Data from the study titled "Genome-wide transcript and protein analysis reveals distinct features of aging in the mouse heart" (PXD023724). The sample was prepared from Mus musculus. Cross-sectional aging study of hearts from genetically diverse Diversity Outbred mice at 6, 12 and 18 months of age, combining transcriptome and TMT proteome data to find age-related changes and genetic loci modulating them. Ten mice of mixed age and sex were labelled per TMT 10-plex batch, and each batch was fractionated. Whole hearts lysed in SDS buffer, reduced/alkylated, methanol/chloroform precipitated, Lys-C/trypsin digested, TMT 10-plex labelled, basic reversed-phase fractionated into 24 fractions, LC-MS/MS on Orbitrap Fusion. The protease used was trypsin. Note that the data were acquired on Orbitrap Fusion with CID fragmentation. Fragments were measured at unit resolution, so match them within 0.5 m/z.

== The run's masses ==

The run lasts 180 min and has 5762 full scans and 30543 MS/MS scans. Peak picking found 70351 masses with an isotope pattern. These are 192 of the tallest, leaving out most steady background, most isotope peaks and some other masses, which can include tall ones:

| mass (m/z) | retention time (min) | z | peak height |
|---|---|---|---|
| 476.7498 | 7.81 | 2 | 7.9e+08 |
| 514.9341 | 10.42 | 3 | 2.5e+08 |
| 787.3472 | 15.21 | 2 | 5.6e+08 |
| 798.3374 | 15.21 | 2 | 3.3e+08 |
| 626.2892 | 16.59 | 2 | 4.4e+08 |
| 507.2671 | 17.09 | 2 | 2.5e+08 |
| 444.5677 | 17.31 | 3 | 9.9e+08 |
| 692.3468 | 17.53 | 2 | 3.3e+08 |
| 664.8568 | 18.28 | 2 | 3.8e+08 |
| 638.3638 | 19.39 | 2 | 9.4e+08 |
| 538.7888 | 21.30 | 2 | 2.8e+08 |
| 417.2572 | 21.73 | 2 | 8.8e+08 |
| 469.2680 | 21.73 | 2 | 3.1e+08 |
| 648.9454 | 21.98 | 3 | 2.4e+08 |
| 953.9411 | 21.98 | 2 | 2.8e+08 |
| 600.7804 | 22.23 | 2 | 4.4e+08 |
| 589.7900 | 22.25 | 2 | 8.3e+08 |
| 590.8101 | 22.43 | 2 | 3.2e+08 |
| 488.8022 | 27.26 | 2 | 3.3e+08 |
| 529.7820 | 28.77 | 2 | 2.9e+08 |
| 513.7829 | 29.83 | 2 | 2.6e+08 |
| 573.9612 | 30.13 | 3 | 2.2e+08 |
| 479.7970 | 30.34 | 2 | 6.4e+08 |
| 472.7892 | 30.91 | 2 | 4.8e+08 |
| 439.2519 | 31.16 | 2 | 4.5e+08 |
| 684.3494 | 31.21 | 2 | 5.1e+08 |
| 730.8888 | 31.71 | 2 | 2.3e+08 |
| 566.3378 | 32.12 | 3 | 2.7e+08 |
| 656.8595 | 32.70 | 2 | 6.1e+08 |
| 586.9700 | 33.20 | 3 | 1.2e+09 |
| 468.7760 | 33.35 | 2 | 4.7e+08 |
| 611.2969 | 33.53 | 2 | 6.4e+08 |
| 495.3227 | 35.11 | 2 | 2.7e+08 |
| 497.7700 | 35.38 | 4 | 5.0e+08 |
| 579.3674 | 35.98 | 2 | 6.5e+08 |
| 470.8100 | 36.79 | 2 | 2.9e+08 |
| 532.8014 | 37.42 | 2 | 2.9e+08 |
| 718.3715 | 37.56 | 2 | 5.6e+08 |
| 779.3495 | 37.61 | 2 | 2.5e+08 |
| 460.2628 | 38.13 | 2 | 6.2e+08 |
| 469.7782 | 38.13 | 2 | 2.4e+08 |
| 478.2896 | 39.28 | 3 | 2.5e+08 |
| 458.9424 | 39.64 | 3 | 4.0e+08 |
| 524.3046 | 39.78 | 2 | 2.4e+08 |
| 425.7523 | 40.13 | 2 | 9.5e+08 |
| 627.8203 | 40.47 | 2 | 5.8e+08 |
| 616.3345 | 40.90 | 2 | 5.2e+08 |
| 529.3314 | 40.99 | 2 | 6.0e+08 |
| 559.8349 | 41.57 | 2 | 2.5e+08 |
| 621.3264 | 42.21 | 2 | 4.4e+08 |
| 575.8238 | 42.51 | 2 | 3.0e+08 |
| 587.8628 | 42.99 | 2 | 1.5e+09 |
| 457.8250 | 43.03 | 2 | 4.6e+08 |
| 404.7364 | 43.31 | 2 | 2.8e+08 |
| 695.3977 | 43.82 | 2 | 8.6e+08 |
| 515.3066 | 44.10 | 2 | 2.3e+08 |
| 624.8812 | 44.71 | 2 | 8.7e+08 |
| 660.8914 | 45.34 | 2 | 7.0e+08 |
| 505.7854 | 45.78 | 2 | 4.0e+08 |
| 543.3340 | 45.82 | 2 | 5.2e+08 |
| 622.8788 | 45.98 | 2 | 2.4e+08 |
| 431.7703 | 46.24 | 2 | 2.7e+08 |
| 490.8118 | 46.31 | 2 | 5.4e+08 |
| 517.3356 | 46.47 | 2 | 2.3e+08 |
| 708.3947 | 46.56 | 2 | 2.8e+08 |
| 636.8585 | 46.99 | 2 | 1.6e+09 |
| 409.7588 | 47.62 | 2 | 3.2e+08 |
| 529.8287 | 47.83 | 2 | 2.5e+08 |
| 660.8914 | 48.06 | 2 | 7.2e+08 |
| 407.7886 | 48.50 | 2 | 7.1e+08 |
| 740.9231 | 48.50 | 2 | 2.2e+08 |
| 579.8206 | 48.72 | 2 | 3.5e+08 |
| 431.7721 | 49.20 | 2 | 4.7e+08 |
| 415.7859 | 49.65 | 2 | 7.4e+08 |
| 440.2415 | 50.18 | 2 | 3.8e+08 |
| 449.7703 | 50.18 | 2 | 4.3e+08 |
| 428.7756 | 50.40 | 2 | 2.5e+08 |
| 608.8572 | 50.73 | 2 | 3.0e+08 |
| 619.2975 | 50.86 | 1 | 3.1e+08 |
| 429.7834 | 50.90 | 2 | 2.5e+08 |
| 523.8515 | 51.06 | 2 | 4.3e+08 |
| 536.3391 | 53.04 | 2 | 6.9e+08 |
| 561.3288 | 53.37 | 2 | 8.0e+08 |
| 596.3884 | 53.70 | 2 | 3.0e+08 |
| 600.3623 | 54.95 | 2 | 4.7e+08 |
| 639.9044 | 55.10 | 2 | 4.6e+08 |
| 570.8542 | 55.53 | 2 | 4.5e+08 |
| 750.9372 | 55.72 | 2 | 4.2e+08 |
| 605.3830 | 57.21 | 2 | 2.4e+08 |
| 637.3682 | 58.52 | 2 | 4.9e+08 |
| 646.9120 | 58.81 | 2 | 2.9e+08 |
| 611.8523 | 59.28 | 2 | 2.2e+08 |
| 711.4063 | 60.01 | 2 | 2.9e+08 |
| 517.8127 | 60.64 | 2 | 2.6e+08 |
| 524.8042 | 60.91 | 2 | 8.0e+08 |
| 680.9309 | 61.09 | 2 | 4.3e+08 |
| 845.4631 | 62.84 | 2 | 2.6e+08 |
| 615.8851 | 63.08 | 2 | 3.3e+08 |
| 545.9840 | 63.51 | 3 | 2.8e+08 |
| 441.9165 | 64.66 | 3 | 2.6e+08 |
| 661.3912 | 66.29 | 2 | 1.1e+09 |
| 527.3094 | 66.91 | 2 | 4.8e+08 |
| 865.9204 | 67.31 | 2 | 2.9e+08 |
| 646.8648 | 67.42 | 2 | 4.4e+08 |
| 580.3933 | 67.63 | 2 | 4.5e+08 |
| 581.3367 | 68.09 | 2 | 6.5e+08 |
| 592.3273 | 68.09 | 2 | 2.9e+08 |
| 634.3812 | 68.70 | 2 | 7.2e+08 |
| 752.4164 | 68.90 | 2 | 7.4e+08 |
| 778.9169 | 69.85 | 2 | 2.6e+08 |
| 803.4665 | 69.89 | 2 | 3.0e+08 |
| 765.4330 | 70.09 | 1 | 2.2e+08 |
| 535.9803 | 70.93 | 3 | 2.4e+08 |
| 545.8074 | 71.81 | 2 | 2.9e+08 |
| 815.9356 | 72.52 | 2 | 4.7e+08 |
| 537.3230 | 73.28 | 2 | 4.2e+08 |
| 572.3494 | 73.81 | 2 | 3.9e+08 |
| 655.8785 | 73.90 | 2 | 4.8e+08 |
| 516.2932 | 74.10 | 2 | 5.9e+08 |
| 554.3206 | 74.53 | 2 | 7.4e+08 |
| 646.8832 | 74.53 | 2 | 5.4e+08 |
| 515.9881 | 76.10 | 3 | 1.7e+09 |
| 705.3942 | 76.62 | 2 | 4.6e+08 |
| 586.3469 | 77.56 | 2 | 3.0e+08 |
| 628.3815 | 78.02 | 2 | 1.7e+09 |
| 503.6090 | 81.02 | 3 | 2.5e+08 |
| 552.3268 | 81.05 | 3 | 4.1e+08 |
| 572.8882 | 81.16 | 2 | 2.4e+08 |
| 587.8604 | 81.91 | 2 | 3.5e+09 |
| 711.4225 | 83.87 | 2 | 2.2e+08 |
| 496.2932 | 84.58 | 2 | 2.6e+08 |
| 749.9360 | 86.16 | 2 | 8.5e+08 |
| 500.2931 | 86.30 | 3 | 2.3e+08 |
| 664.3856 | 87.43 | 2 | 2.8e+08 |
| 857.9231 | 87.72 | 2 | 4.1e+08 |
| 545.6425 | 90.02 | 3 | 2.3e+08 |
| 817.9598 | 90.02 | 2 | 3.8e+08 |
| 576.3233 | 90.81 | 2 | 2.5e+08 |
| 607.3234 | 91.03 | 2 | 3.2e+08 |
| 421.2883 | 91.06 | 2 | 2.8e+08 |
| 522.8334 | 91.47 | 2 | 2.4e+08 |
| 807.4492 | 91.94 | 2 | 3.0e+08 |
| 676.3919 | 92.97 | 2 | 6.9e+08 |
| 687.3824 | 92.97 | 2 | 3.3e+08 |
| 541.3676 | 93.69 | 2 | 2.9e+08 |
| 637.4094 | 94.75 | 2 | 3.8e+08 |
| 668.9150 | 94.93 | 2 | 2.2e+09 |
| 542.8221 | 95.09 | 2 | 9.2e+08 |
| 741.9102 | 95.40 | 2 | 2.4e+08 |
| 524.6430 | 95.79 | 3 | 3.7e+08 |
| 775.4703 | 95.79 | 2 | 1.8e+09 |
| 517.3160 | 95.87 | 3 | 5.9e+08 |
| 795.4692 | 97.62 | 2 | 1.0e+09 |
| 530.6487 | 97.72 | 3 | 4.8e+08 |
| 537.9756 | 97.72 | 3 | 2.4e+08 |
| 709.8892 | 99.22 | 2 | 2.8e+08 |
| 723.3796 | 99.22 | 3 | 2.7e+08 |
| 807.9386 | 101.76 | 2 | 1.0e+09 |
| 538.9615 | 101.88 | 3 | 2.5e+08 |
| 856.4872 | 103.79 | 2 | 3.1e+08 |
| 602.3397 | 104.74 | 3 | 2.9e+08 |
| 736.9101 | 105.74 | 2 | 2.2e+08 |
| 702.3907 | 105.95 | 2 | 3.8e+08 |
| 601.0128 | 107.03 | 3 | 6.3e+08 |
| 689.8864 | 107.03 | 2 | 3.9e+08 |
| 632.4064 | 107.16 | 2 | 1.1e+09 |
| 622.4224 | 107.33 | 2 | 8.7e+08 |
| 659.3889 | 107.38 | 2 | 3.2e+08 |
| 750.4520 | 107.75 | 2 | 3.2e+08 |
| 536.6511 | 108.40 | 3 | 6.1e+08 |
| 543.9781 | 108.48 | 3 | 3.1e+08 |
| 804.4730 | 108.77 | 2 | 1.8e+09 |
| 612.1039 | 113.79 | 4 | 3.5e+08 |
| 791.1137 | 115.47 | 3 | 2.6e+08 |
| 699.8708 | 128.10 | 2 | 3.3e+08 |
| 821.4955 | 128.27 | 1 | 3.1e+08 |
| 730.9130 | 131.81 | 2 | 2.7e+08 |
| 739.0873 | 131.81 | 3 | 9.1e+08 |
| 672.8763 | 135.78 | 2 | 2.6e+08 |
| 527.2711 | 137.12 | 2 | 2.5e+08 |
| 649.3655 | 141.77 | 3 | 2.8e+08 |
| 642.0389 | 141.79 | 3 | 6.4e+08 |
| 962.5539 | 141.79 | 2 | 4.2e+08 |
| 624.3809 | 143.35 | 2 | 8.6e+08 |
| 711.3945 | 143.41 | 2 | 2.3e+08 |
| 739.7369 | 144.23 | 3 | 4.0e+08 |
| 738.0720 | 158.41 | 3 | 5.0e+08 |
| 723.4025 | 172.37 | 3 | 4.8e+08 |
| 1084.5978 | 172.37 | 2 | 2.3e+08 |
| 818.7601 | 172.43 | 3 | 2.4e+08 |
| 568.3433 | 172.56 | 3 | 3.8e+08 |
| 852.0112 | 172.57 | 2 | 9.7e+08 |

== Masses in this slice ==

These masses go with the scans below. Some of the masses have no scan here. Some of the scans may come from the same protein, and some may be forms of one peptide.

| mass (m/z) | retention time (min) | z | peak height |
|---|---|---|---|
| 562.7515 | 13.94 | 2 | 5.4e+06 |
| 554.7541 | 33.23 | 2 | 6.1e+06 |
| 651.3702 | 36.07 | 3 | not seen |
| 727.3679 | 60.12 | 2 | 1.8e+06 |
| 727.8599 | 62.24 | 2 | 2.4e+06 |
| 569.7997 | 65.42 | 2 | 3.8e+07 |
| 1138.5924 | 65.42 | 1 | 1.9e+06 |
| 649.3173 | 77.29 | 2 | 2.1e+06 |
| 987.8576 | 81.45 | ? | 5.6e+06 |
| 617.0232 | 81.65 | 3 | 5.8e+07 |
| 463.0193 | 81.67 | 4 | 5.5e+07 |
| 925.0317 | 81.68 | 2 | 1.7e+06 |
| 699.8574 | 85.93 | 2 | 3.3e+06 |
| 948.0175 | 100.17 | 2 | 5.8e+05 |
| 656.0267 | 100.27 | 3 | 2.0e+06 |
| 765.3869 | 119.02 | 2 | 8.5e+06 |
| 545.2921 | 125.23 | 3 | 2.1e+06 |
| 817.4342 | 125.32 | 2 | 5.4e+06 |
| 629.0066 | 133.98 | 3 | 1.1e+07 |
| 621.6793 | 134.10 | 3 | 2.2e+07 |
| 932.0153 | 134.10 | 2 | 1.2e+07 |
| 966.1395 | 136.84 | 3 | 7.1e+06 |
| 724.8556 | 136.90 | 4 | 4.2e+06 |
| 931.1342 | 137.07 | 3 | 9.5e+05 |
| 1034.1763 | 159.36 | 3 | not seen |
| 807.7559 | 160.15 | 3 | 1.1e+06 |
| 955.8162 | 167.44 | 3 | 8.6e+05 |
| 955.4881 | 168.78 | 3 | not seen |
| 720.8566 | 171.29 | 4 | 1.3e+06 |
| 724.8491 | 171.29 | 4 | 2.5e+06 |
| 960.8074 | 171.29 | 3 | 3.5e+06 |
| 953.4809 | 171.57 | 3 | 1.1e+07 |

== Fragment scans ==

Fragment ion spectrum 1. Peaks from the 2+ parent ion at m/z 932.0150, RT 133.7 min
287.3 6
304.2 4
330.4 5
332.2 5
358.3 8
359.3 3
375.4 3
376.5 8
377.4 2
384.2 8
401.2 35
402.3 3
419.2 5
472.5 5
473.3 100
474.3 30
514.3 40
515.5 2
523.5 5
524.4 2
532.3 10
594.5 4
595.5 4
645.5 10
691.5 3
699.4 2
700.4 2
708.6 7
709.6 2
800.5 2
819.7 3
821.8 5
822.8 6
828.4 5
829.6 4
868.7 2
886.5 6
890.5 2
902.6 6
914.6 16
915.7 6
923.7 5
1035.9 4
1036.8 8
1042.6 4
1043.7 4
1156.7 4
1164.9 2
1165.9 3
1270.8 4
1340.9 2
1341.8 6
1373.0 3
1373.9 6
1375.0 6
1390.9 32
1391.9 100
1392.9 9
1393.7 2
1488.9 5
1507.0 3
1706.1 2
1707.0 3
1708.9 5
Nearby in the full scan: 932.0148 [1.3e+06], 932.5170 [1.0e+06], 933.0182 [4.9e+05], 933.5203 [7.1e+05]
ID: [TMT6plex]-GADPEETILNAFK[TMT6plex]
ID confidence: secure, 99%
Assignments:
b1+: 287.3
a2+: 330.4
b2+: 358.3
y1+: 376.5
y1+ isotope: 377.4
b3+: 473.3
b3+ isotope: 474.3
y2+: 523.5
y2+ isotope: 524.4
y3+: 594.5
y4-NH3+: 691.5
b5+: 699.4
y4+: 708.6
y4+ isotope: 709.6
a6+: 800.5
y5+: 821.8
b6+: 828.4
y7+: 1035.9
b8+: 1042.6
y8+: 1164.9
b11+: 1340.9
y10-H2O+: 1373.0
y10-NH3+: 1373.9
y10-NH3+ isotope: 1375.0
y10+: 1390.9
y11-NH3+: 1488.9

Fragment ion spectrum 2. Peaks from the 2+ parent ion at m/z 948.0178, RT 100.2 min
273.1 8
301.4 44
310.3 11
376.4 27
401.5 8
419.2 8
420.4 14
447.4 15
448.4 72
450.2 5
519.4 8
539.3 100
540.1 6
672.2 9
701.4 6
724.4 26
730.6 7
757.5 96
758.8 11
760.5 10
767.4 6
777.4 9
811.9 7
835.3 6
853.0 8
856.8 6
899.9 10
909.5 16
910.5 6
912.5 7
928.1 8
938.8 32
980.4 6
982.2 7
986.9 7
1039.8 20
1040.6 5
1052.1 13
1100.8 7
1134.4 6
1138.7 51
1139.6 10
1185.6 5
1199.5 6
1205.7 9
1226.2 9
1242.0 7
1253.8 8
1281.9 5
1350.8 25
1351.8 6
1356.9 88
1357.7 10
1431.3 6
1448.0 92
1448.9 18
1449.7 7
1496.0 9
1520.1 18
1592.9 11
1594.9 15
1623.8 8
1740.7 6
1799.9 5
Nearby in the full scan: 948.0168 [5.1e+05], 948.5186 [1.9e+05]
ID: [TMT6plex]-AFPPDVTGNLDYK[TMT6plex]
ID confidence: secure, 99%
Assignments:
b1+: 301.4
y1+: 376.4
a2+: 420.4
b2+: 448.4
y2+: 539.3
y11++: 724.4
b5+: 757.5
y4+: 767.4
b6+: 856.8
y6+: 938.8
y7+: 1039.8
y7+ isotope: 1040.6
a9+: 1100.8
y8+: 1138.7
y8+ isotope: 1139.6
b10+: 1242.0
y9+: 1253.8
y10+: 1350.8
y10+ isotope: 1351.8
b11+: 1356.9
b11+ isotope: 1357.7
y11+: 1448.0
y11+ isotope: 1448.9
b12+: 1520.1
y12+: 1594.9

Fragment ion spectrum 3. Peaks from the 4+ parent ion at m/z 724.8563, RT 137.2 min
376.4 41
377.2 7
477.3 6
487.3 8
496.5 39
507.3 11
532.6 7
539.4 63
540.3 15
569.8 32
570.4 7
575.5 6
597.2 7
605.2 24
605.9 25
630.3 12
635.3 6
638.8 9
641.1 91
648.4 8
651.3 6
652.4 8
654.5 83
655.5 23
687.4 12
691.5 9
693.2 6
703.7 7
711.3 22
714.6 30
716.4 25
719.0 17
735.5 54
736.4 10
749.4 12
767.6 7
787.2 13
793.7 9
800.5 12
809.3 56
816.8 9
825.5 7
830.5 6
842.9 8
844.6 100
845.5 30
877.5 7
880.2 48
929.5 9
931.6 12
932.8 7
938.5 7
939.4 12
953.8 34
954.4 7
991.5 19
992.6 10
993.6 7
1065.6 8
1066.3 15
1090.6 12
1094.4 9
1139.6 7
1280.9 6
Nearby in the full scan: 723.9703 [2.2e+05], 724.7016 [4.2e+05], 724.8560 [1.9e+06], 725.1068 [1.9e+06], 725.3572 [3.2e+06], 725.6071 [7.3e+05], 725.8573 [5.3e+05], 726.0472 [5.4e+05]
Compared with scan 2, this peptide measures about 1001.38 Da heavier. The peaks in common include that scan's y1+, y2+, y4+ and y6+.
ID: [TMT6plex]-EEIDQM[Oxidation]FAAFPPDVTGNLDYK[TMT6plex] + a sodium ion in place of a proton (+21.982 Da) (site open)
ID confidence: probable, 90%
Assignments:
y1+: 376.4
b6++: 496.5
y2+: 539.4
y2+ isotope: 540.3
b9++: 641.1
y3+: 654.5
y3+ isotope: 655.5
b10++: 714.6
b4+: 716.4
y11++: 735.5
y4+: 767.6
y12++: 809.3
y13++ or b5+: 844.6
y14++ or b13++: 880.2
b14++: 929.5
y6+: 938.5
y15++: 953.8
b6+: 991.5
b6+ isotope: 992.6
b17++: 1065.6
y18-H2O++: 1139.6

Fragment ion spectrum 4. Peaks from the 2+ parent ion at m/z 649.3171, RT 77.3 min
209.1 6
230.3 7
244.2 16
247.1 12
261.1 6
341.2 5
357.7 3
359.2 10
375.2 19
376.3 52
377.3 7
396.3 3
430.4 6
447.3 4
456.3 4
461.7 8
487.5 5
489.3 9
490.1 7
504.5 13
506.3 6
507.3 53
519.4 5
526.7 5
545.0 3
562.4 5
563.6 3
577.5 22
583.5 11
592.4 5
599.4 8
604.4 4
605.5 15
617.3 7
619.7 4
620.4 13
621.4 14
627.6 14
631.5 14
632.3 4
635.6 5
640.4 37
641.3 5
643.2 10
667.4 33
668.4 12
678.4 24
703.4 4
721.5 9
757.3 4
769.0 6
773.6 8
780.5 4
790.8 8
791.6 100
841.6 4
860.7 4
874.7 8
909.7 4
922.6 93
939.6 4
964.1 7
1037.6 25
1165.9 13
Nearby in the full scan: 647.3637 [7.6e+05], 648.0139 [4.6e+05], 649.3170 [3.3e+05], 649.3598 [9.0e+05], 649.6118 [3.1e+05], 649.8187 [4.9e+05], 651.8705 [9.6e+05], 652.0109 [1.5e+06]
ID: [TMT6plex]-EAFTIMDQN
ID confidence: secure, 99%
Assignments:
y2-NH3+: 244.2
y2+: 261.1
b1+ or y3-NH3+: 359.2
y3+: 376.3
y3+ isotope: 377.3
b2+: 430.4
y4-H2O+: 489.3
y4+: 507.3
b3+: 577.5
y5+: 620.4
prec-H2O++: 640.4
b4+: 678.4
y6-H2O+: 703.4
y6+: 721.5
b5-H2O+: 773.6
b5+: 791.6
b6+: 922.6
y8+: 939.6
b7+: 1037.6
b8+: 1165.9

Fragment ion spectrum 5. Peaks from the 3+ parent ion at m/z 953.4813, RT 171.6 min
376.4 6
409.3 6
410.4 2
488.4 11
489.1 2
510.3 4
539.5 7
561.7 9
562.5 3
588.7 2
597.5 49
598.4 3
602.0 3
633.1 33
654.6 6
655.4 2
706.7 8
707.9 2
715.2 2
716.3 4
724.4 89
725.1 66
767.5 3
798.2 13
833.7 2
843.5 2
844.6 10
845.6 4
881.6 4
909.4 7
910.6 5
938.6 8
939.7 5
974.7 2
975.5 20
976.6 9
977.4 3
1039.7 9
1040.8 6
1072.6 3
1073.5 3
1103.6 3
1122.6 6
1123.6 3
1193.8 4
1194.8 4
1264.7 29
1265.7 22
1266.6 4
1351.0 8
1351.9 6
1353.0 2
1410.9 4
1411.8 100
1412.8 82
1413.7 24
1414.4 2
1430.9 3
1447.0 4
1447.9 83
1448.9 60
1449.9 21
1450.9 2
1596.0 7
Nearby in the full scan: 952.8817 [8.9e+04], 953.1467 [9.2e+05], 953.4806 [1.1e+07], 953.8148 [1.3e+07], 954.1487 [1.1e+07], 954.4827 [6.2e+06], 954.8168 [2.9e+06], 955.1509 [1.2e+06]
Relative to scan 2, this peptide measures about 963.40 Da heavier. The peaks in common include that scan's y1+, y2+, y4+, y6+, y7+, y11+ and y11++. Shifted by that mass: scan 2's b1+ to 1264.7 (b9+ here), b2+ to 1411.8 (b10+ here).
ID: [TMT6plex]-EEIDQMFAAFPPDVTGNLDYK[TMT6plex]
ID confidence: secure, 99%
Assignments:
y1+: 376.4
b2+: 488.4
y2+: 539.5
b8++: 597.5
b9++: 633.1
y3+: 654.6
y3+ isotope: 655.4
b10++: 706.7
y11++: 724.4
y4+: 767.5
y12++: 798.2
y13++: 833.7
b5+: 844.6
b5+ isotope: 845.6
y5+: 881.6
y6+: 938.6
y6+ isotope: 939.7
b6+: 975.5
b6+ isotope: 976.6
y7+: 1039.7
y7+ isotope: 1040.8
b7+: 1122.6
b7+ isotope: 1123.6
b8+: 1193.8
b8+ isotope: 1194.8
b9+: 1264.7
b9+ isotope: 1265.7
b10+: 1411.8
b10+ isotope: 1412.8
y11+: 1447.9
y11+ isotope: 1448.9

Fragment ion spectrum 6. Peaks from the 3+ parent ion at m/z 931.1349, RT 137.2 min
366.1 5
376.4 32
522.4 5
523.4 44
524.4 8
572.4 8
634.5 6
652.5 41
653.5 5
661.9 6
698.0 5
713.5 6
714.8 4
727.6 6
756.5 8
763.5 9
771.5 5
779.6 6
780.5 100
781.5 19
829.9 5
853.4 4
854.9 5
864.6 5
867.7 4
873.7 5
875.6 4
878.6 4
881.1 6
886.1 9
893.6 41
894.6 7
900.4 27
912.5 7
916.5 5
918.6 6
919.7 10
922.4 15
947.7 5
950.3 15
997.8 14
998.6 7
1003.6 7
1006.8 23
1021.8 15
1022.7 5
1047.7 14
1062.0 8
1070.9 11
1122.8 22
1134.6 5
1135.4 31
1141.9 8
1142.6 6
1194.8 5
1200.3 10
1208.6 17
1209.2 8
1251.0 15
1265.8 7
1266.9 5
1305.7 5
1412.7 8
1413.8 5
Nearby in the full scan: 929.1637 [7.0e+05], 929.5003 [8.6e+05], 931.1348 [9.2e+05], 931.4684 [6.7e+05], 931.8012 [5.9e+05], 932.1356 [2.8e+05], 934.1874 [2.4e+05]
ID: RIEGGSSNVFSMFEQTQIQEFK[TMT6plex]
ID confidence: secure, 99%
Assignments:
y1+: 376.4
y2+: 523.4
y2+ isotope: 524.4
a6+: 572.4
y3-H2O+: 634.5
y3+: 652.5
y3+ isotope: 653.5
b14++: 771.5
y4+: 780.5
y4+ isotope: 781.5
y5-H2O+: 875.6
b16++: 886.1
y5+: 893.6
y5+ isotope: 894.6
b9+: 900.4
b17++: 950.3
b18-H2O++: 997.8
y6-H2O+: 1003.6
b18++: 1006.8
y6+: 1021.8
y6+ isotope: 1022.7
b10+: 1047.7
b19++: 1070.9
y7+: 1122.8
b11+: 1134.6
b20++: 1135.4
b21++: 1208.6
y8+: 1251.0
b12+: 1265.8
b12+ isotope: 1266.9
b13+: 1412.7
b13+ isotope: 1413.8

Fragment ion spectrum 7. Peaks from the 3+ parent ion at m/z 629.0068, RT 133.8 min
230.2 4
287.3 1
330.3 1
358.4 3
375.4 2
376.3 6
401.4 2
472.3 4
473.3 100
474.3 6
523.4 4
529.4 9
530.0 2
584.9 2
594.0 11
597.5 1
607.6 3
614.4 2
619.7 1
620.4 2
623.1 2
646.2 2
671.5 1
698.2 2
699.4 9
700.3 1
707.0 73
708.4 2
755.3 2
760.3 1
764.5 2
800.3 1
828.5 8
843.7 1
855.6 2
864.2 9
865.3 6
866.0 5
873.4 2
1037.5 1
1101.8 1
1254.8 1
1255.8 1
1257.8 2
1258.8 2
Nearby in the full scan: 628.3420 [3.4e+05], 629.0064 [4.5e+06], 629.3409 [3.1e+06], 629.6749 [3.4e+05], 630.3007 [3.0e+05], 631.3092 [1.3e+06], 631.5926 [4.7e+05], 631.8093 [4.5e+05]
ID: no reliable match

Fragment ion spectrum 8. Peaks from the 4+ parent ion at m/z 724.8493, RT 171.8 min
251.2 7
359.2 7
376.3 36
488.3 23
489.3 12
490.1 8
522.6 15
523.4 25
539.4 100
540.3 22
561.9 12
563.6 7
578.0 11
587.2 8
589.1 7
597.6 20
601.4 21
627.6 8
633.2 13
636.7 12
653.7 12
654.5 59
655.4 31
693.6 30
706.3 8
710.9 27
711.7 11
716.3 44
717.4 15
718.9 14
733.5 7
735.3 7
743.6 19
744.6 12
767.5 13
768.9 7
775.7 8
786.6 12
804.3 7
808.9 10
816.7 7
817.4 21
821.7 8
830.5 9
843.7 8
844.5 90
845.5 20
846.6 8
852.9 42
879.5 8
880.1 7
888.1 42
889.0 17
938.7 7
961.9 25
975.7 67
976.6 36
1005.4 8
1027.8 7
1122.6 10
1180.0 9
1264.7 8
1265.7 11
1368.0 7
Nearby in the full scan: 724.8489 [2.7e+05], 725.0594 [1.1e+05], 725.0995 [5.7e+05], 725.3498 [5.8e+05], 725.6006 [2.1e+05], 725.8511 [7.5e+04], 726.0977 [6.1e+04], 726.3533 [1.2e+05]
Relative to scan 5, this peptide measures about 37.95 Da heavier. Shared peaks include scan 5's b8++, b9+, b10++, y1+, y2+, y3+, y4+ and y6+. Shifted by that mass, divided by the ion's charge: scan 5's y11++ to 743.6, y13++ to 852.9.
ID: [TMT6plex]-EEIDQMFAAFPPDVTGNLDYK[TMT6plex], carrying a calcium ion in place of two protons (+37.947 Da) at an undetermined site
ID confidence: probable, 90%
Assignments:
b1+: 359.2
y1+: 376.3
b2+: 488.3
y2+: 539.4
y2+ isotope: 540.3
b7++: 561.9
b8++: 597.6
b3+: 601.4
y3+: 654.5
y3+ isotope: 655.4
b10++: 706.3
b4+: 716.3
b4+ isotope: 717.4
y11++: 743.6
y4+: 767.5
y13-H2O++: 843.7
b5+: 844.5
b5+ isotope: 845.5
y13++: 852.9
b13++: 880.1
y14++: 888.1
y6+: 938.7
y15++: 961.9
b6+: 975.7
b6+ isotope: 976.6
b7+: 1122.6
b19++: 1180.0
b9+: 1264.7

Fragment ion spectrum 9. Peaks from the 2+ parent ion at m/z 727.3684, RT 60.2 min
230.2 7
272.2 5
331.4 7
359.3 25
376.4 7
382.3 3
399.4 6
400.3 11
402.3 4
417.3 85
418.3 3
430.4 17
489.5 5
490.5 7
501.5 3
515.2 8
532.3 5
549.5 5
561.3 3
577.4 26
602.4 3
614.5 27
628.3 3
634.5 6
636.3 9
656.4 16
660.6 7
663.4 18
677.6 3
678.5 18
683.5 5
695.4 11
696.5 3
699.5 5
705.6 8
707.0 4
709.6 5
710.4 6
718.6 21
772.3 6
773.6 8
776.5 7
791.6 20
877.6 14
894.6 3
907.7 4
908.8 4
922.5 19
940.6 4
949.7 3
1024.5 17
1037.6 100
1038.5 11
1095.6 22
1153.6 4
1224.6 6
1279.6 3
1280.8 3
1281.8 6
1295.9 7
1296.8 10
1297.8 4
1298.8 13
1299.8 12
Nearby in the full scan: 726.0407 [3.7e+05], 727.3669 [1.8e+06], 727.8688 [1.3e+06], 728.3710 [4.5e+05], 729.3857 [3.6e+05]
Compared with scan 4, this peptide measures about 156.10 Da heavier. Shared peaks include scan 4's b2+, b3+, b4+, b5+, b6+ and b7+. Shifted by that mass: scan 4's y2+ to 417.3 (y3+ here), y3+ to 532.3 (y4+ here), y4+ to 663.4 (y5+ here), y5+ to 776.5 (y6+ here), y6+ to 877.6 (y7+ here).
ID: [TMT6plex]-EAFTIMDQNR
ID confidence: secure, 99%
Assignments:
y2-NH3+: 272.2
a1+: 331.4
b1+: 359.3
y3-H2O+: 399.4
y3-NH3+: 400.3
a2+: 402.3
y3+: 417.3
y3+ isotope: 418.3
b2+: 430.4
y4-NH3+: 515.2
y4+: 532.3
a3+: 549.5
b3+: 577.4
y5+: 663.4
b4+: 678.5
prec-H2O++: 718.6
b5-H2O+: 773.6
y6+: 776.5
b5+: 791.6
y7+: 877.6
a6+: 894.6
b6+: 922.5
y8+: 1024.5
b7+: 1037.6
b7+ isotope: 1038.5
y9+: 1095.6
b9+: 1279.6
b9+ isotope: 1280.8

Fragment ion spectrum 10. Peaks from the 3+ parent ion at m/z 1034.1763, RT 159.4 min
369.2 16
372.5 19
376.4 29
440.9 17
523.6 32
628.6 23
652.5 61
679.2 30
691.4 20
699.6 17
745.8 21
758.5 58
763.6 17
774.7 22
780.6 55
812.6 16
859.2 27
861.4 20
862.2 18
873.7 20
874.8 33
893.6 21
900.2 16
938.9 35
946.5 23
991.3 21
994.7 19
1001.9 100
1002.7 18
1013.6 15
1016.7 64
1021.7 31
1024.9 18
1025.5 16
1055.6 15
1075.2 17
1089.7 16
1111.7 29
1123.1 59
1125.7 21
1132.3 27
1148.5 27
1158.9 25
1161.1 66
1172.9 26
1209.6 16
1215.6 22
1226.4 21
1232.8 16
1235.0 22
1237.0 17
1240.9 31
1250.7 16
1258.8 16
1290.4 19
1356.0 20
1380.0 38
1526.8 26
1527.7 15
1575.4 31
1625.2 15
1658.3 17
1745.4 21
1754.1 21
ID: [TMT6plex]-RIEGGSS[Phospho]NVFSMFEQTQIQEFK[TMT6plex]
ID confidence: outside chance, 35%
Other candidates: [TMT6plex]-RIEGGS[Phospho]SNVFSMFEQTQIQEFK[TMT6plex] [outside chance, 30%]; [TMT6plex]-RIEGGSSNVFS[Phospho]MFEQTQIQEFK[TMT6plex] [outside chance, 20%]; something unlisted [outside chance, 15%]
The fragments leave the site open.
Assignments for the leading candidate:
y1+: 376.4
y2+: 523.6
b3+: 628.6
y3+: 652.5
b10++: 679.2
y4-NH3+: 763.6
y4+: 780.6
b13-H3PO4++ or b6-NH3+: 812.6
b13++: 861.4
y5+: 893.6
y13++: 946.5
prec-H3PO4+++: 1001.9
y6+: 1021.7
b17-H3PO4++: 1055.6
b9-H3PO4+: 1111.7
y7+: 1123.1
b18++: 1161.1
b9+: 1209.6
y8-H2O+: 1232.8
b20-H3PO4++: 1240.9
y8+: 1250.7
b10-H3PO4+: 1258.8
y9+: 1380.0
y10+: 1526.8
y10+ isotope: 1527.7

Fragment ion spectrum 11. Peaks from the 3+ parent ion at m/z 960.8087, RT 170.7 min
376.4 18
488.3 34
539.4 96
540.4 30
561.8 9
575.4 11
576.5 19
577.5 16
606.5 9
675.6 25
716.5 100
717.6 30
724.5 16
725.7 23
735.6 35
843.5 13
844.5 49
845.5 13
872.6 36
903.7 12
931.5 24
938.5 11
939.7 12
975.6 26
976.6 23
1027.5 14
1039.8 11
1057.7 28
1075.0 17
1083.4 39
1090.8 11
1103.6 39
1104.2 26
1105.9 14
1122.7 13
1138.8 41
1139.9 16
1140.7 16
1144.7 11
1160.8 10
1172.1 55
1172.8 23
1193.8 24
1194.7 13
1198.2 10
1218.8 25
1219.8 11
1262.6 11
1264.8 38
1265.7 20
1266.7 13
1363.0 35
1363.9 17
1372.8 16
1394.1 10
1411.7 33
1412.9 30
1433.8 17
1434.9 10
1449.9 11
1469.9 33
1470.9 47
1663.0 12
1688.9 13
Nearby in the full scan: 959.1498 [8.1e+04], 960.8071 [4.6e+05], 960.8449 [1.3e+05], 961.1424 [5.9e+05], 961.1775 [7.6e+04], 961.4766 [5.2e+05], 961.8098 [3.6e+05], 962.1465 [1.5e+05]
Compared with scan 3, this peptide measures about 15.99 Da lighter. Shared peaks include scan 3's b4+, y1+, y2+, y6+ and y11++. Shifted by that mass, divided by the ion's charge: scan 3's b6+ to 975.6, b17++ to 1057.7.
ID: [TMT6plex]-EEIDQMFAAFPPDVTGNLDYK[TMT6plex] + a sodium ion in place of a proton (+21.982 Da) (site open)
ID confidence: probable, 90%
Assignments:
y1+: 376.4
b2+: 488.3
y2+: 539.4
y2+ isotope: 540.4
b4+: 716.5
b4+ isotope: 717.6
y11++: 735.6
b5+ or y13++: 844.5
y6+: 938.5
b6+: 975.6
y7+: 1039.8
b17++: 1057.7
y17++: 1083.4
b7+: 1122.7
y8+: 1138.8
y8+ isotope: 1139.9
y18++: 1140.7
b8+: 1193.8
b8+ isotope: 1194.7
b9+: 1264.8
b9+ isotope: 1265.7
y10+: 1372.8
b10+: 1411.7
b10+ isotope: 1412.9
y11+: 1469.9

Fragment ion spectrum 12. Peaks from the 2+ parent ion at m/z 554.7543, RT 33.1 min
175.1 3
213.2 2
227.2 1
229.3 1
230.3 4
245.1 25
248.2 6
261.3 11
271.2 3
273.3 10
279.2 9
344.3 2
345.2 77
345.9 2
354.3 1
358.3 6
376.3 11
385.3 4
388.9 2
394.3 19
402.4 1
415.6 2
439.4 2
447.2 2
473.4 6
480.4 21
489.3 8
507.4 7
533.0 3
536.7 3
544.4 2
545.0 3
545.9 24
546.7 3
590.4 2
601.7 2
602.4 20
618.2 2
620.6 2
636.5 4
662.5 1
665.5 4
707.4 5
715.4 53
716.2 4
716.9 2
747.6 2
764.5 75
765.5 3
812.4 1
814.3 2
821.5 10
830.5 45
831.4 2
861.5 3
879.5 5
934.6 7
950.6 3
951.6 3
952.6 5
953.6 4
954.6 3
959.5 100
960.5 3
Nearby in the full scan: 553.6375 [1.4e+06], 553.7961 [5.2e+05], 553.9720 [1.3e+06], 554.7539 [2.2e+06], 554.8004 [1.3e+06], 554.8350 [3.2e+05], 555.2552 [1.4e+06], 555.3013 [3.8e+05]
ID: [TMT6plex]-NEEIDEM
ID confidence: secure, 99%
Assignments:
y2-H2O+: 261.3
y2+: 279.2
b1+: 344.3
y3+: 394.3
b2+: 473.4
y4-H2O+: 489.3
y4+: 507.4
prec-H2O++: 545.9
b3+: 602.4
y5+: 636.5
b4+: 715.4
b5+: 830.5
b5+ isotope: 831.4
b6+: 959.5
b6+ isotope: 960.5

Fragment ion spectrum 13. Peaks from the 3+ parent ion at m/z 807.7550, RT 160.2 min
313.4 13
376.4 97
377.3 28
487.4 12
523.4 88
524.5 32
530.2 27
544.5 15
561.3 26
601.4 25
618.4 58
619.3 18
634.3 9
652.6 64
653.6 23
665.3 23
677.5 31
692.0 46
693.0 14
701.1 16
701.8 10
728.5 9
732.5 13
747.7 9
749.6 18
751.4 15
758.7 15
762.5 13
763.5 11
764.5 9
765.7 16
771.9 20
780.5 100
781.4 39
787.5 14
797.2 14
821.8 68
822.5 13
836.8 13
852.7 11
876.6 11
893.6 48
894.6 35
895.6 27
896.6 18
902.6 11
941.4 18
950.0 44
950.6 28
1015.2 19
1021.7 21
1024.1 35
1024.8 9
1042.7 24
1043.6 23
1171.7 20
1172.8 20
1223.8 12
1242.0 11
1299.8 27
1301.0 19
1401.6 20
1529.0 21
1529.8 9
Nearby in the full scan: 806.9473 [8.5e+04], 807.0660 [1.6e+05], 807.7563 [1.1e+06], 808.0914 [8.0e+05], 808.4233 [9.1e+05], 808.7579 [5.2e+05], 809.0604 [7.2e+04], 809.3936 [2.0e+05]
Relative to scan 6, this peptide measures about 370.14 Da lighter. Recurring here: that scan's y1+, y2+, y3+, y4+, y5+ and y6+. Moved by the same mass, divided by the ion's charge: that scan's b10+ to 677.5 (b4+ here), b13+ to 1042.7 (b7+ here), b16++ to 701.1 (b10++ here), b18++ to 821.8 (b12++ here), b20++ to 950.0 (b14++ here).
ID: [TMT6plex]-SNVFSMFEQTQIQEFK[TMT6plex]
ID confidence: secure, 99%
Assignments:
y1+: 376.4
y1+ isotope: 377.3
y2+: 523.4
y2+ isotope: 524.5
y3+: 652.6
y3+ isotope: 653.6
b4+: 677.5
b10-H2O++: 692.0
b10++: 701.1
y4+: 780.5
y4+ isotope: 781.4
b12++: 821.8
y5-NH3+ or b13-H2O++: 876.6
y5+: 893.6
y5+ isotope: 894.6
b14++: 950.0
y6+: 1021.7
b7+: 1042.7
b8+: 1171.7
b9+: 1299.8
b9+ isotope: 1301.0
b11+: 1529.0
b11+ isotope: 1529.8

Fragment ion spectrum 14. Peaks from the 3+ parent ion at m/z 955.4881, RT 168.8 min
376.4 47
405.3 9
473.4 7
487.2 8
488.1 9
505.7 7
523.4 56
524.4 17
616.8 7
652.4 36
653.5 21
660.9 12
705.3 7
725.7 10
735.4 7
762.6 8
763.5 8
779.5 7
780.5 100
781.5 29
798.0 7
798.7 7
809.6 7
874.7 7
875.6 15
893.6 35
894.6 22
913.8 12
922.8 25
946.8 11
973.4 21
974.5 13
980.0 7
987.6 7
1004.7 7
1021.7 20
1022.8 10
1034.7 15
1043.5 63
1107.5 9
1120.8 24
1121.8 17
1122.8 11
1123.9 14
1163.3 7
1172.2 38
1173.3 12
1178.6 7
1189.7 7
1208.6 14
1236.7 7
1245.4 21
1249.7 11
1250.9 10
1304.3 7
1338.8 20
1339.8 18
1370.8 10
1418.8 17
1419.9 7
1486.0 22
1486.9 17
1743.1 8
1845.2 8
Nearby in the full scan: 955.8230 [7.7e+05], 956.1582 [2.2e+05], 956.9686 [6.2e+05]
Compared with scan 6, this peptide measures about 73.06 Da heavier. Shared peaks include scan 6's y1+, y2+, y3+, y4+, y5+ and y6+. Moved by the same mass, divided by the ion's charge: scan 6's b9+ to 973.4 (b8+ here), b12+ to 1338.8 (b11+ here), b16++ to 922.8 (b15++ here), b18++ to 1043.5 (b17++ here), b19++ to 1107.5 (b18++ here).
ID: [TMT6plex]-IEGGSSNVFSMFEQTQIQEFK[TMT6plex]
ID confidence: secure, 99%
Assignments:
y1+: 376.4
y2+: 523.4
y2+ isotope: 524.4
y3+: 652.4
b11-H2O++: 660.9
y4-H2O+: 762.6
y4-NH3+: 763.5
y4+: 780.5
y4+ isotope: 781.5
y5-H2O+: 875.6
y5+: 893.6
y5+ isotope: 894.6
b15++: 922.8
y13++: 946.8
b8+: 973.4
b8+ isotope: 974.5
y6-NH3+: 1004.7
y6+: 1021.7
y6+ isotope: 1022.8
b17++: 1043.5
b18++: 1107.5
b10-H2O+: 1189.7
b20++: 1245.4
b11+: 1338.8
b11+ isotope: 1339.8

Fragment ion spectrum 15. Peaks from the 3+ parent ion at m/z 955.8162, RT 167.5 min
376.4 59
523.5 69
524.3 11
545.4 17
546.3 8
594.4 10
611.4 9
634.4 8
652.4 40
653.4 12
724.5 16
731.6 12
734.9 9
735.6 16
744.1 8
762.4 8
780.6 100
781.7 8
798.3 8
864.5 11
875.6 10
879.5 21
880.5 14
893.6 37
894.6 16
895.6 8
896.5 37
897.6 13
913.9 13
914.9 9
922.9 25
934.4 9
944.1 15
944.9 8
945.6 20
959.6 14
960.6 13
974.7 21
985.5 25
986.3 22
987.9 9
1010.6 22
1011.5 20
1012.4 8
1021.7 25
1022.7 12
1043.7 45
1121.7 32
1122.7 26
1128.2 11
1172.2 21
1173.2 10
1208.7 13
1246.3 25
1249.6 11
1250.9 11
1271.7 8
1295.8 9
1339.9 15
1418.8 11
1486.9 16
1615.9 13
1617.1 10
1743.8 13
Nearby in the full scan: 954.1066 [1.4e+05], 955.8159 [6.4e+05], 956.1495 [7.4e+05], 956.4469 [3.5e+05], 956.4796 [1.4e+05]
Compared with scan 14, this peptide measures about 0.98 Da heavier. The peaks in common include scan 14's b15++, b17++, y1+, y2+, y3+, y4+, y5+ and y6+.
ID: [TMT6plex]-IEGGSSN[Deamidated]VFSMFEQTQIQEFK[TMT6plex]
ID confidence: probable, 90%
Assignments:
y1+: 376.4
y2+: 523.5
y2+ isotope: 524.3
y3+: 652.4
y3+ isotope: 653.4
b12++: 744.1
y4+: 780.6
y4+ isotope: 781.7
b7+: 875.6
y5+: 893.6
y5+ isotope: 894.6
b15++: 922.9
b8+: 974.7
y6+: 1021.7
y6+ isotope: 1022.7
b17++: 1043.7
b9+: 1121.7
y7+: 1122.7
b19++: 1172.2
b10+: 1208.7
y8+: 1250.9
b11+: 1339.9
b12+: 1486.9
b13+: 1615.9
b13+ isotope: 1617.1
b14+: 1743.8

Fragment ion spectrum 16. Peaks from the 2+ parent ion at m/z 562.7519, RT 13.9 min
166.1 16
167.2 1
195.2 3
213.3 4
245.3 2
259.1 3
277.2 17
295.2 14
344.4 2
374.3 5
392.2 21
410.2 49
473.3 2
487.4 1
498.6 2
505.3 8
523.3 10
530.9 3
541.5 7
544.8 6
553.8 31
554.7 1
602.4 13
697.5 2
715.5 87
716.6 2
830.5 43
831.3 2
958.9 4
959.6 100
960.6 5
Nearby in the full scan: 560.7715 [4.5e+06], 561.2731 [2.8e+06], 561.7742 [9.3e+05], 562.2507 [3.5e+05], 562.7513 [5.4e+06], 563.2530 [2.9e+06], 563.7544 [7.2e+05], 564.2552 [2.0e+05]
Compared with scan 12, this peptide measures about 16.00 Da heavier. Shared peaks include scan 12's b1+, b2+, b3+, b4+, b5+ and b6+. Shifted by that mass: that scan's y2+ to 295.2, y3+ to 410.2, y4+ to 523.3.
ID: [TMT6plex]-NEEIDEM[Oxidation]
ID confidence: secure, 99%
Assignments:
y1+: 166.1
y2-H2O+: 277.2
y2+: 295.2
b1+: 344.4
y3-H2O+: 392.2
y3+: 410.2
b2+: 473.3
y4-H2O+: 505.3
y4+: 523.3
prec-H2O++: 553.8
b3+: 602.4
b4-H2O+: 697.5
b4+: 715.5
b4+ isotope: 716.6
b5+: 830.5
b5+ isotope: 831.3
b6+: 959.6
b6+ isotope: 960.6

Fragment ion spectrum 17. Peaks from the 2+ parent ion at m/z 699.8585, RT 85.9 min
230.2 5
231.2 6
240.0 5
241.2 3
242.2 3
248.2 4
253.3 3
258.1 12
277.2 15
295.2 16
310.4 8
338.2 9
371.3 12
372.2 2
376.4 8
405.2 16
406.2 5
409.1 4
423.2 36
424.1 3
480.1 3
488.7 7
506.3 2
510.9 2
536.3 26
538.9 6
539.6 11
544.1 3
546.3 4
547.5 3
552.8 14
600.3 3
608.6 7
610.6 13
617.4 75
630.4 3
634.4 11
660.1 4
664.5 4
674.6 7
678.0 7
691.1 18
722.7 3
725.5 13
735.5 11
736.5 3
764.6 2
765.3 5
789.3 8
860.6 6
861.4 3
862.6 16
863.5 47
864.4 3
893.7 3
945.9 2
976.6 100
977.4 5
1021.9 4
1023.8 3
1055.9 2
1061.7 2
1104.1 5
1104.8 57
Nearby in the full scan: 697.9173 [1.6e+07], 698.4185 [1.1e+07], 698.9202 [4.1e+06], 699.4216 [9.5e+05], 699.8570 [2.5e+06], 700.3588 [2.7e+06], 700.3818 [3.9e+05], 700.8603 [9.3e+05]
ID: [TMT6plex]-FEQTQIQEF
ID confidence: secure, 99%
Assignments:
y2-H2O+: 277.2
y2+: 295.2
y3-H2O+: 405.2
y3+: 423.2
y3+ isotope: 424.1
b2+: 506.3
y4+: 536.3
b3-NH3+: 617.4
b3+: 634.4
y5+: 664.5
prec-H2O++: 691.1
b4+: 735.5
b4+ isotope: 736.5
b5+: 863.5
b5+ isotope: 864.4
b6+: 976.6
b7+: 1104.8

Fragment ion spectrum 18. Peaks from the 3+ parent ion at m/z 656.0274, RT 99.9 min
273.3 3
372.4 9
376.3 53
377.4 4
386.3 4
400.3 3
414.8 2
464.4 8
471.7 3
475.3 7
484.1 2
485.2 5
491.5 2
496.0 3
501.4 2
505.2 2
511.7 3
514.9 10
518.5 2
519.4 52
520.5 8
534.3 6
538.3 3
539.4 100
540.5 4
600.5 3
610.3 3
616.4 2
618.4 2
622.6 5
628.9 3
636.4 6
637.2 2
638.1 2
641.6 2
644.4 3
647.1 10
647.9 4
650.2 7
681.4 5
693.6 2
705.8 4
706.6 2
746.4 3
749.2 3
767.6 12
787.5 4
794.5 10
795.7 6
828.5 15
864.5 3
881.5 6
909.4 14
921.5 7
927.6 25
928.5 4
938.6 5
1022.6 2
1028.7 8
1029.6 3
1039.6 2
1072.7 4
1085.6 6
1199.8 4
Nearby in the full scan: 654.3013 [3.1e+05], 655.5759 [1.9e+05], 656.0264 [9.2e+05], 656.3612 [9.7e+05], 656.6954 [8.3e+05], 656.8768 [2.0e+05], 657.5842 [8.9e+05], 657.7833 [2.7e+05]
Relative to scan 2, the neutral mass is about 71.04 Da heavier. Shared peaks include that scan's y1+, y2+, y4+, y6+ and y7+. Shifted by that mass: scan 2's b1+ to 372.4 (b2+ here), b2+ to 519.4 (b3+ here), b5+ to 828.5 (b6+ here), b6+ to 927.6 (b7+ here).
ID: [TMT6plex]-AAFPPDVTGNLDYK[TMT6plex]
ID confidence: secure, 99%
Assignments:
a1+: 273.3
b2+: 372.4
y1+: 376.3
y1+ isotope: 377.4
b7++: 464.4
a3+: 491.5
b3-H2O+: 501.4
b8++: 514.9
b3+: 519.4
y2+: 539.4
y2+ isotope: 540.5
b10++: 600.5
b4+: 616.4
y4+: 767.6
b6+: 828.5
y5-NH3+: 864.5
y5+: 881.5
b7+: 927.6
b7+ isotope: 928.5
y6+: 938.6
b8+: 1028.7
b8+ isotope: 1029.6
y7+: 1039.6
b9+: 1085.6
b10+: 1199.8

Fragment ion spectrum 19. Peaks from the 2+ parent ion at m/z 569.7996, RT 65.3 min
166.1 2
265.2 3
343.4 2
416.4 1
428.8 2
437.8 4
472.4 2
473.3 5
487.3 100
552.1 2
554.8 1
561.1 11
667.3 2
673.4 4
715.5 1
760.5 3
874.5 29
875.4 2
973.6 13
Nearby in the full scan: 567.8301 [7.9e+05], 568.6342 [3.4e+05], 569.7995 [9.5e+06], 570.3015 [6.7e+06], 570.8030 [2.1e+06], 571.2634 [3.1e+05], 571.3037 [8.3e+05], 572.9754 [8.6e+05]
ID: [TMT6plex]-IEGGSSNVF
ID confidence: secure, 99%
Assignments:
y1+: 166.1
y2+: 265.2
b1+: 343.4
b2+: 472.4
prec-H2O++: 561.1
y7+: 667.3
b5+: 673.4
b6+: 760.5
b7+: 874.5
b7+ isotope: 875.4
b8+: 973.6

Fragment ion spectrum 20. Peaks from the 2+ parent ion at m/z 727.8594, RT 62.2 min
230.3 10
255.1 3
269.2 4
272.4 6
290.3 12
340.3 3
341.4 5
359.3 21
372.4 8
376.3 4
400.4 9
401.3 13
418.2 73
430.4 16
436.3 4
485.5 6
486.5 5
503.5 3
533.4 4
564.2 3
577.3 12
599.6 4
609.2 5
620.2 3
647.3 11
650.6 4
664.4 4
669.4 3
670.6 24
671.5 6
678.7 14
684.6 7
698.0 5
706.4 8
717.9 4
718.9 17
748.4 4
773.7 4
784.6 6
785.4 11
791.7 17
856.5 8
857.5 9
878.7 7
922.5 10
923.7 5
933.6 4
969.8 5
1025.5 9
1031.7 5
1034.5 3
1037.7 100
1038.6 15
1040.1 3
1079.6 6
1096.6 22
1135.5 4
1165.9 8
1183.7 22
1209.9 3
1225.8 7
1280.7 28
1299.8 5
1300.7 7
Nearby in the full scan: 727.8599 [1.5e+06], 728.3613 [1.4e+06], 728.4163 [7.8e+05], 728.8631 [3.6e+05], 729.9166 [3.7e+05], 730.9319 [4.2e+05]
Compared with scan 9, the neutral mass is about 0.98 Da heavier. Shared peaks include scan 9's b1+, b2+, b3+, b4+, b6+ and b7+.
ID: [TMT6plex]-EAFTIMDQN[Deamidated]R
ID confidence: probable, 95%
Assignments:
y2+: 290.3
b1+: 359.3
y3-H2O+: 400.4
y3-NH3+: 401.3
y3+: 418.2
b2+: 430.4
y4+: 533.4
b3+: 577.3
y5-NH3+: 647.3
y5+: 664.4
b4+: 678.7
prec-H2O++: 718.9
b5-H2O+: 773.7
b6+: 922.5
b6+ isotope: 923.7
y8+: 1025.5
b7+: 1037.7
b7+ isotope: 1038.6
y9-NH3+: 1079.6
y9+: 1096.6
b9+: 1280.7

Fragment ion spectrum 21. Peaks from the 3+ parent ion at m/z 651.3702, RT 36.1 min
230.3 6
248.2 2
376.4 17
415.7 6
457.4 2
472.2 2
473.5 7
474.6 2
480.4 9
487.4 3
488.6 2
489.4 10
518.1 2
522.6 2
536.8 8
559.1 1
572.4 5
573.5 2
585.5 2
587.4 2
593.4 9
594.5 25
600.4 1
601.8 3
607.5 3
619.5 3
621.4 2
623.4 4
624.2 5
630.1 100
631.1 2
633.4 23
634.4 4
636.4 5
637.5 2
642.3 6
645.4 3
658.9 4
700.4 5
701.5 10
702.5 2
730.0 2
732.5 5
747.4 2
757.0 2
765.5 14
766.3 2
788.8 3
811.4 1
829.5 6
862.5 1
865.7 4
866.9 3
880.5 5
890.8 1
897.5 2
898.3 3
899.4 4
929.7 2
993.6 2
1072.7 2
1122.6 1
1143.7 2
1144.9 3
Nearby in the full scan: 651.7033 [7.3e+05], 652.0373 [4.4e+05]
ID: [TMT6plex]-K[TMT6plex]NEEIDEM[Oxidation]IK[TMT6plex]
ID confidence: secure, 99%
Assignments:
y1+: 376.4
b4++: 480.4
y2+: 489.4
b5++: 536.8
b1+: 587.4
b6++: 594.5
y3-NH3+: 619.5
y3+: 636.4
y3+ isotope: 637.5
b7++: 658.9
b2+: 701.5
b2+ isotope: 702.5
b8++: 732.5
y4+: 765.5
y5+: 880.5
y6+: 993.6
b5+: 1072.7
y7+: 1122.6

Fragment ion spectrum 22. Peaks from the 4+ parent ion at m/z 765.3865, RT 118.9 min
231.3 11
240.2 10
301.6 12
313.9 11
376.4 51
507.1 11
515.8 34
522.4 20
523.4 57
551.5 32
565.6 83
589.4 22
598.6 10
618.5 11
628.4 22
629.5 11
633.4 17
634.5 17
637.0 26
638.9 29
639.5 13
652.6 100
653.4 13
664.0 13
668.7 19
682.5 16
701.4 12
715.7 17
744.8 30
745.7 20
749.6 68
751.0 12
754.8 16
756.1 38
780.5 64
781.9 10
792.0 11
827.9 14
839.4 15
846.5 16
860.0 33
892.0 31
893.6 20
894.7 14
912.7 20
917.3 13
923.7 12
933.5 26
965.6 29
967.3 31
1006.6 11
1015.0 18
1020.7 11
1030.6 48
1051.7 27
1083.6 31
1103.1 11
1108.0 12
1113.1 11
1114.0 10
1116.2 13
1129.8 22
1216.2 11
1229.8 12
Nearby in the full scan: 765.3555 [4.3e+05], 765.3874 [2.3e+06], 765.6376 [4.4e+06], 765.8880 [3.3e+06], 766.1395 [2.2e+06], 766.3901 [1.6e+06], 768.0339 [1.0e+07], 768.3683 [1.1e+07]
ID: unknown

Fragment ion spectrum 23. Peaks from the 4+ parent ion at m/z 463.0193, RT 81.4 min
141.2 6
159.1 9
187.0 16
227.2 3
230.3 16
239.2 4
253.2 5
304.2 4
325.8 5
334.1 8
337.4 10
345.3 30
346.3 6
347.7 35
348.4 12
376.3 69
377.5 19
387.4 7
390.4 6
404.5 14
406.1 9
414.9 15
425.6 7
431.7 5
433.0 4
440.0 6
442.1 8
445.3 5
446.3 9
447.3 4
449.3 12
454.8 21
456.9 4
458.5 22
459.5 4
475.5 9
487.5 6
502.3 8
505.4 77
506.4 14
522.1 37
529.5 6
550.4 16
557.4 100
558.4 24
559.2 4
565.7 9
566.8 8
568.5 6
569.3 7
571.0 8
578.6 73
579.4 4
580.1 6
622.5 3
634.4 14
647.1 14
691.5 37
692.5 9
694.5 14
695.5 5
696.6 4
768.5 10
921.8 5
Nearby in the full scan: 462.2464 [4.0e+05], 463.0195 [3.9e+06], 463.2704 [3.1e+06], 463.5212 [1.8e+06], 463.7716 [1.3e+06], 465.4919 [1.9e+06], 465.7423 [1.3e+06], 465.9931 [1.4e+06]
ID: [TMT6plex]-N[Deamidated]LVHIITHGEEK[TMT6plex]
ID confidence: secure, 98%
Assignments:
y2++: 253.2
b1+: 345.3
b4++: 347.7
y1+: 376.3
y1+ isotope: 377.5
b5++: 404.5
y5++: 414.9
b10+++: 449.3
y2+: 505.4
y2+ isotope: 506.4
y7++: 522.1
a3+: 529.5
b3+: 557.4
b3+ isotope: 558.4
y8++: 578.6
b8++: 580.1
y3+: 634.4
y9++: 647.1
y4+: 691.5
y4+ isotope: 692.5
b4+: 694.5
b4+ isotope: 695.5

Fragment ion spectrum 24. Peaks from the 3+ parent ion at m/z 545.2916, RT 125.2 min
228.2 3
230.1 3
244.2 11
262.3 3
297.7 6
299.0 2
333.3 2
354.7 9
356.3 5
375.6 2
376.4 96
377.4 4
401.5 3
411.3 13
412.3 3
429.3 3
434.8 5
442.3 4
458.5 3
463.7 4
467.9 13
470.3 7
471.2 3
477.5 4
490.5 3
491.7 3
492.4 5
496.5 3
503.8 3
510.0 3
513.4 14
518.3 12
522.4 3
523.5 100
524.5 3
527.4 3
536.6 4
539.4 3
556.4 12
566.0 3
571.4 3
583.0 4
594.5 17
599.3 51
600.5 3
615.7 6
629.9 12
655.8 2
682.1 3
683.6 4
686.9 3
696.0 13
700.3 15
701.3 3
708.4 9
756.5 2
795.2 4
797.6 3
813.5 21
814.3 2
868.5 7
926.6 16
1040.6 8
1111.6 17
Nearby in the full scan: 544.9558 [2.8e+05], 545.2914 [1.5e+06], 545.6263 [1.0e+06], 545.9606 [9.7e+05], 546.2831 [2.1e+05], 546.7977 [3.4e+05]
Compared with scan 1, the neutral mass is about 229.16 Da lighter. The peaks in common include that scan's y1+, y2+, y3+ and y4+. Shifted by that mass: that scan's b3+ to 244.2, b5+ to 470.3, b6+ to 599.3, b8+ to 813.5, b11+ to 1111.6.
ID: GADPEETILNAFK[TMT6plex]
ID confidence: secure, 99%
Assignments:
b3+: 244.2
y2++: 262.3
y3++: 297.7
y4++: 354.7
y1+: 376.4
y1+ isotope: 377.4
y5++: 411.3
a5+: 442.3
y6++: 467.9
b5+: 470.3
y7++: 518.3
y2+: 523.5
y2+ isotope: 524.5
b11++: 556.4
y8++: 583.0
y3+: 594.5
b6+: 599.3
b6+ isotope: 600.5
b12++: 629.9
y10++: 696.0
b7+: 700.3
b7+ isotope: 701.3
y4+: 708.4
b8+: 813.5
b9+: 926.6
b10+: 1040.6
b11+: 1111.6

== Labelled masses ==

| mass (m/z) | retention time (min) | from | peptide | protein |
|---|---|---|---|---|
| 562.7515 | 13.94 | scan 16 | [TMT6plex]-NEEIDEM[Oxidation] | Myl2 |
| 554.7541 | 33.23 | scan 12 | [TMT6plex]-NEEIDEM | Myl2 |
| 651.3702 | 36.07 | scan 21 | [TMT6plex]-K[TMT6plex]NEEIDEM[Oxidation]IK[TMT6plex] | Myl2 |
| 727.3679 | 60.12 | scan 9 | [TMT6plex]-EAFTIMDQNR | Myl2 (or a close relative) |
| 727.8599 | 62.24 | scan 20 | [TMT6plex]-EAFTIMDQN[Deamidated]R | Myl2 (or a close relative) |
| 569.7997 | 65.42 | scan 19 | [TMT6plex]-IEGGSSNVF | Myl2 |
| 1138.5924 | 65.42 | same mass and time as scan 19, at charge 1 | [TMT6plex]-IEGGSSNVF | Myl2 |
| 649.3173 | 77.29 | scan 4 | [TMT6plex]-EAFTIMDQN | Myl2 (or a close relative) |
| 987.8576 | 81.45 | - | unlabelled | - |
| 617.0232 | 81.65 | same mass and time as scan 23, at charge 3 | [TMT6plex]-N[Deamidated]LVHIITHGEEK[TMT6plex] | Myl2 |
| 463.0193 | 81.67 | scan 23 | [TMT6plex]-N[Deamidated]LVHIITHGEEK[TMT6plex] | Myl2 |
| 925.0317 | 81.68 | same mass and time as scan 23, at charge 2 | [TMT6plex]-N[Deamidated]LVHIITHGEEK[TMT6plex] | Myl2 |
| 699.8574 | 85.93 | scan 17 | [TMT6plex]-FEQTQIQEF | Myl2 |
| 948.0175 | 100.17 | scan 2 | [TMT6plex]-AFPPDVTGNLDYK[TMT6plex] | Myl2 |
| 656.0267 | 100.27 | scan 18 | [TMT6plex]-AAFPPDVTGNLDYK[TMT6plex] | Myl2 |
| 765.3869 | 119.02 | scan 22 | unlabelled | - |
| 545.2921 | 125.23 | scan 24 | GADPEETILNAFK[TMT6plex] | Myl2 |
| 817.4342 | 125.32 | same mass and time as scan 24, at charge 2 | GADPEETILNAFK[TMT6plex] | Myl2 |
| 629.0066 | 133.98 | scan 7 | unlabelled | - |
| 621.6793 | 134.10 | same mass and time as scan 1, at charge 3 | [TMT6plex]-GADPEETILNAFK[TMT6plex] | Myl2 |
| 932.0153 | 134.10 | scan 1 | [TMT6plex]-GADPEETILNAFK[TMT6plex] | Myl2 |
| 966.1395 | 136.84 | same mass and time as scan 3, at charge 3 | [TMT6plex]-EEIDQM[Oxidation]FAAFPPDVTGNLDYK[TMT6plex] plus a sodium ion in place of a proton (+21.982 Da), site not determined | Myl2 |
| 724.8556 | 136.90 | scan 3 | [TMT6plex]-EEIDQM[Oxidation]FAAFPPDVTGNLDYK[TMT6plex] with a sodium ion in place of a proton (+21.982 Da) (unlocalised) | Myl2 |
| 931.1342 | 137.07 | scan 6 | RIEGGSSNVFSMFEQTQIQEFK[TMT6plex] | Myl2 |
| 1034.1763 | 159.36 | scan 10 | [TMT6plex]-RIEGGSS[Phospho]NVFSMFEQTQIQEFK[TMT6plex] (only a guess) | Myl2, if the peptide is right |
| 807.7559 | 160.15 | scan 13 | [TMT6plex]-SNVFSMFEQTQIQEFK[TMT6plex] | Myl2 |
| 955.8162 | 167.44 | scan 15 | [TMT6plex]-IEGGSSN[Deamidated]VFSMFEQTQIQEFK[TMT6plex] | Myl2 |
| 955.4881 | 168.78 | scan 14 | [TMT6plex]-IEGGSSNVFSMFEQTQIQEFK[TMT6plex] | Myl2 |
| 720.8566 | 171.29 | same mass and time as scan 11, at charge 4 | [TMT6plex]-EEIDQMFAAFPPDVTGNLDYK[TMT6plex] and a sodium ion in place of a proton (+21.982 Da), position not fixed by the fragments | Myl2 |
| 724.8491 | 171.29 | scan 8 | [TMT6plex]-EEIDQMFAAFPPDVTGNLDYK[TMT6plex] with a calcium ion in place of two protons (+37.947 Da) (unlocalised) | Myl2 |
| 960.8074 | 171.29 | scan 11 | [TMT6plex]-EEIDQMFAAFPPDVTGNLDYK[TMT6plex] with a sodium ion in place of a proton (+21.982 Da); the site is not settled | Myl2 |
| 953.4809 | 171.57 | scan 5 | [TMT6plex]-EEIDQMFAAFPPDVTGNLDYK[TMT6plex] | Myl2 |

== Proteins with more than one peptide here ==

- Scans 1, 2, 3, 4, 5, 6, 8, 9, 11, 12, 13, 14, 15, 16, 17, 18, 19, 20, 21, 23 and 24: 14 peptides of Myosin regulatory light chain 2, ventricular/cardiac muscle isoform (Myl2, P51667). These scans cover residues 9-40, 62-71, 92-104 and 133-165 of its 166 residues. 2 of the peptides could also come from a close relative. Scan 10 may belong here too.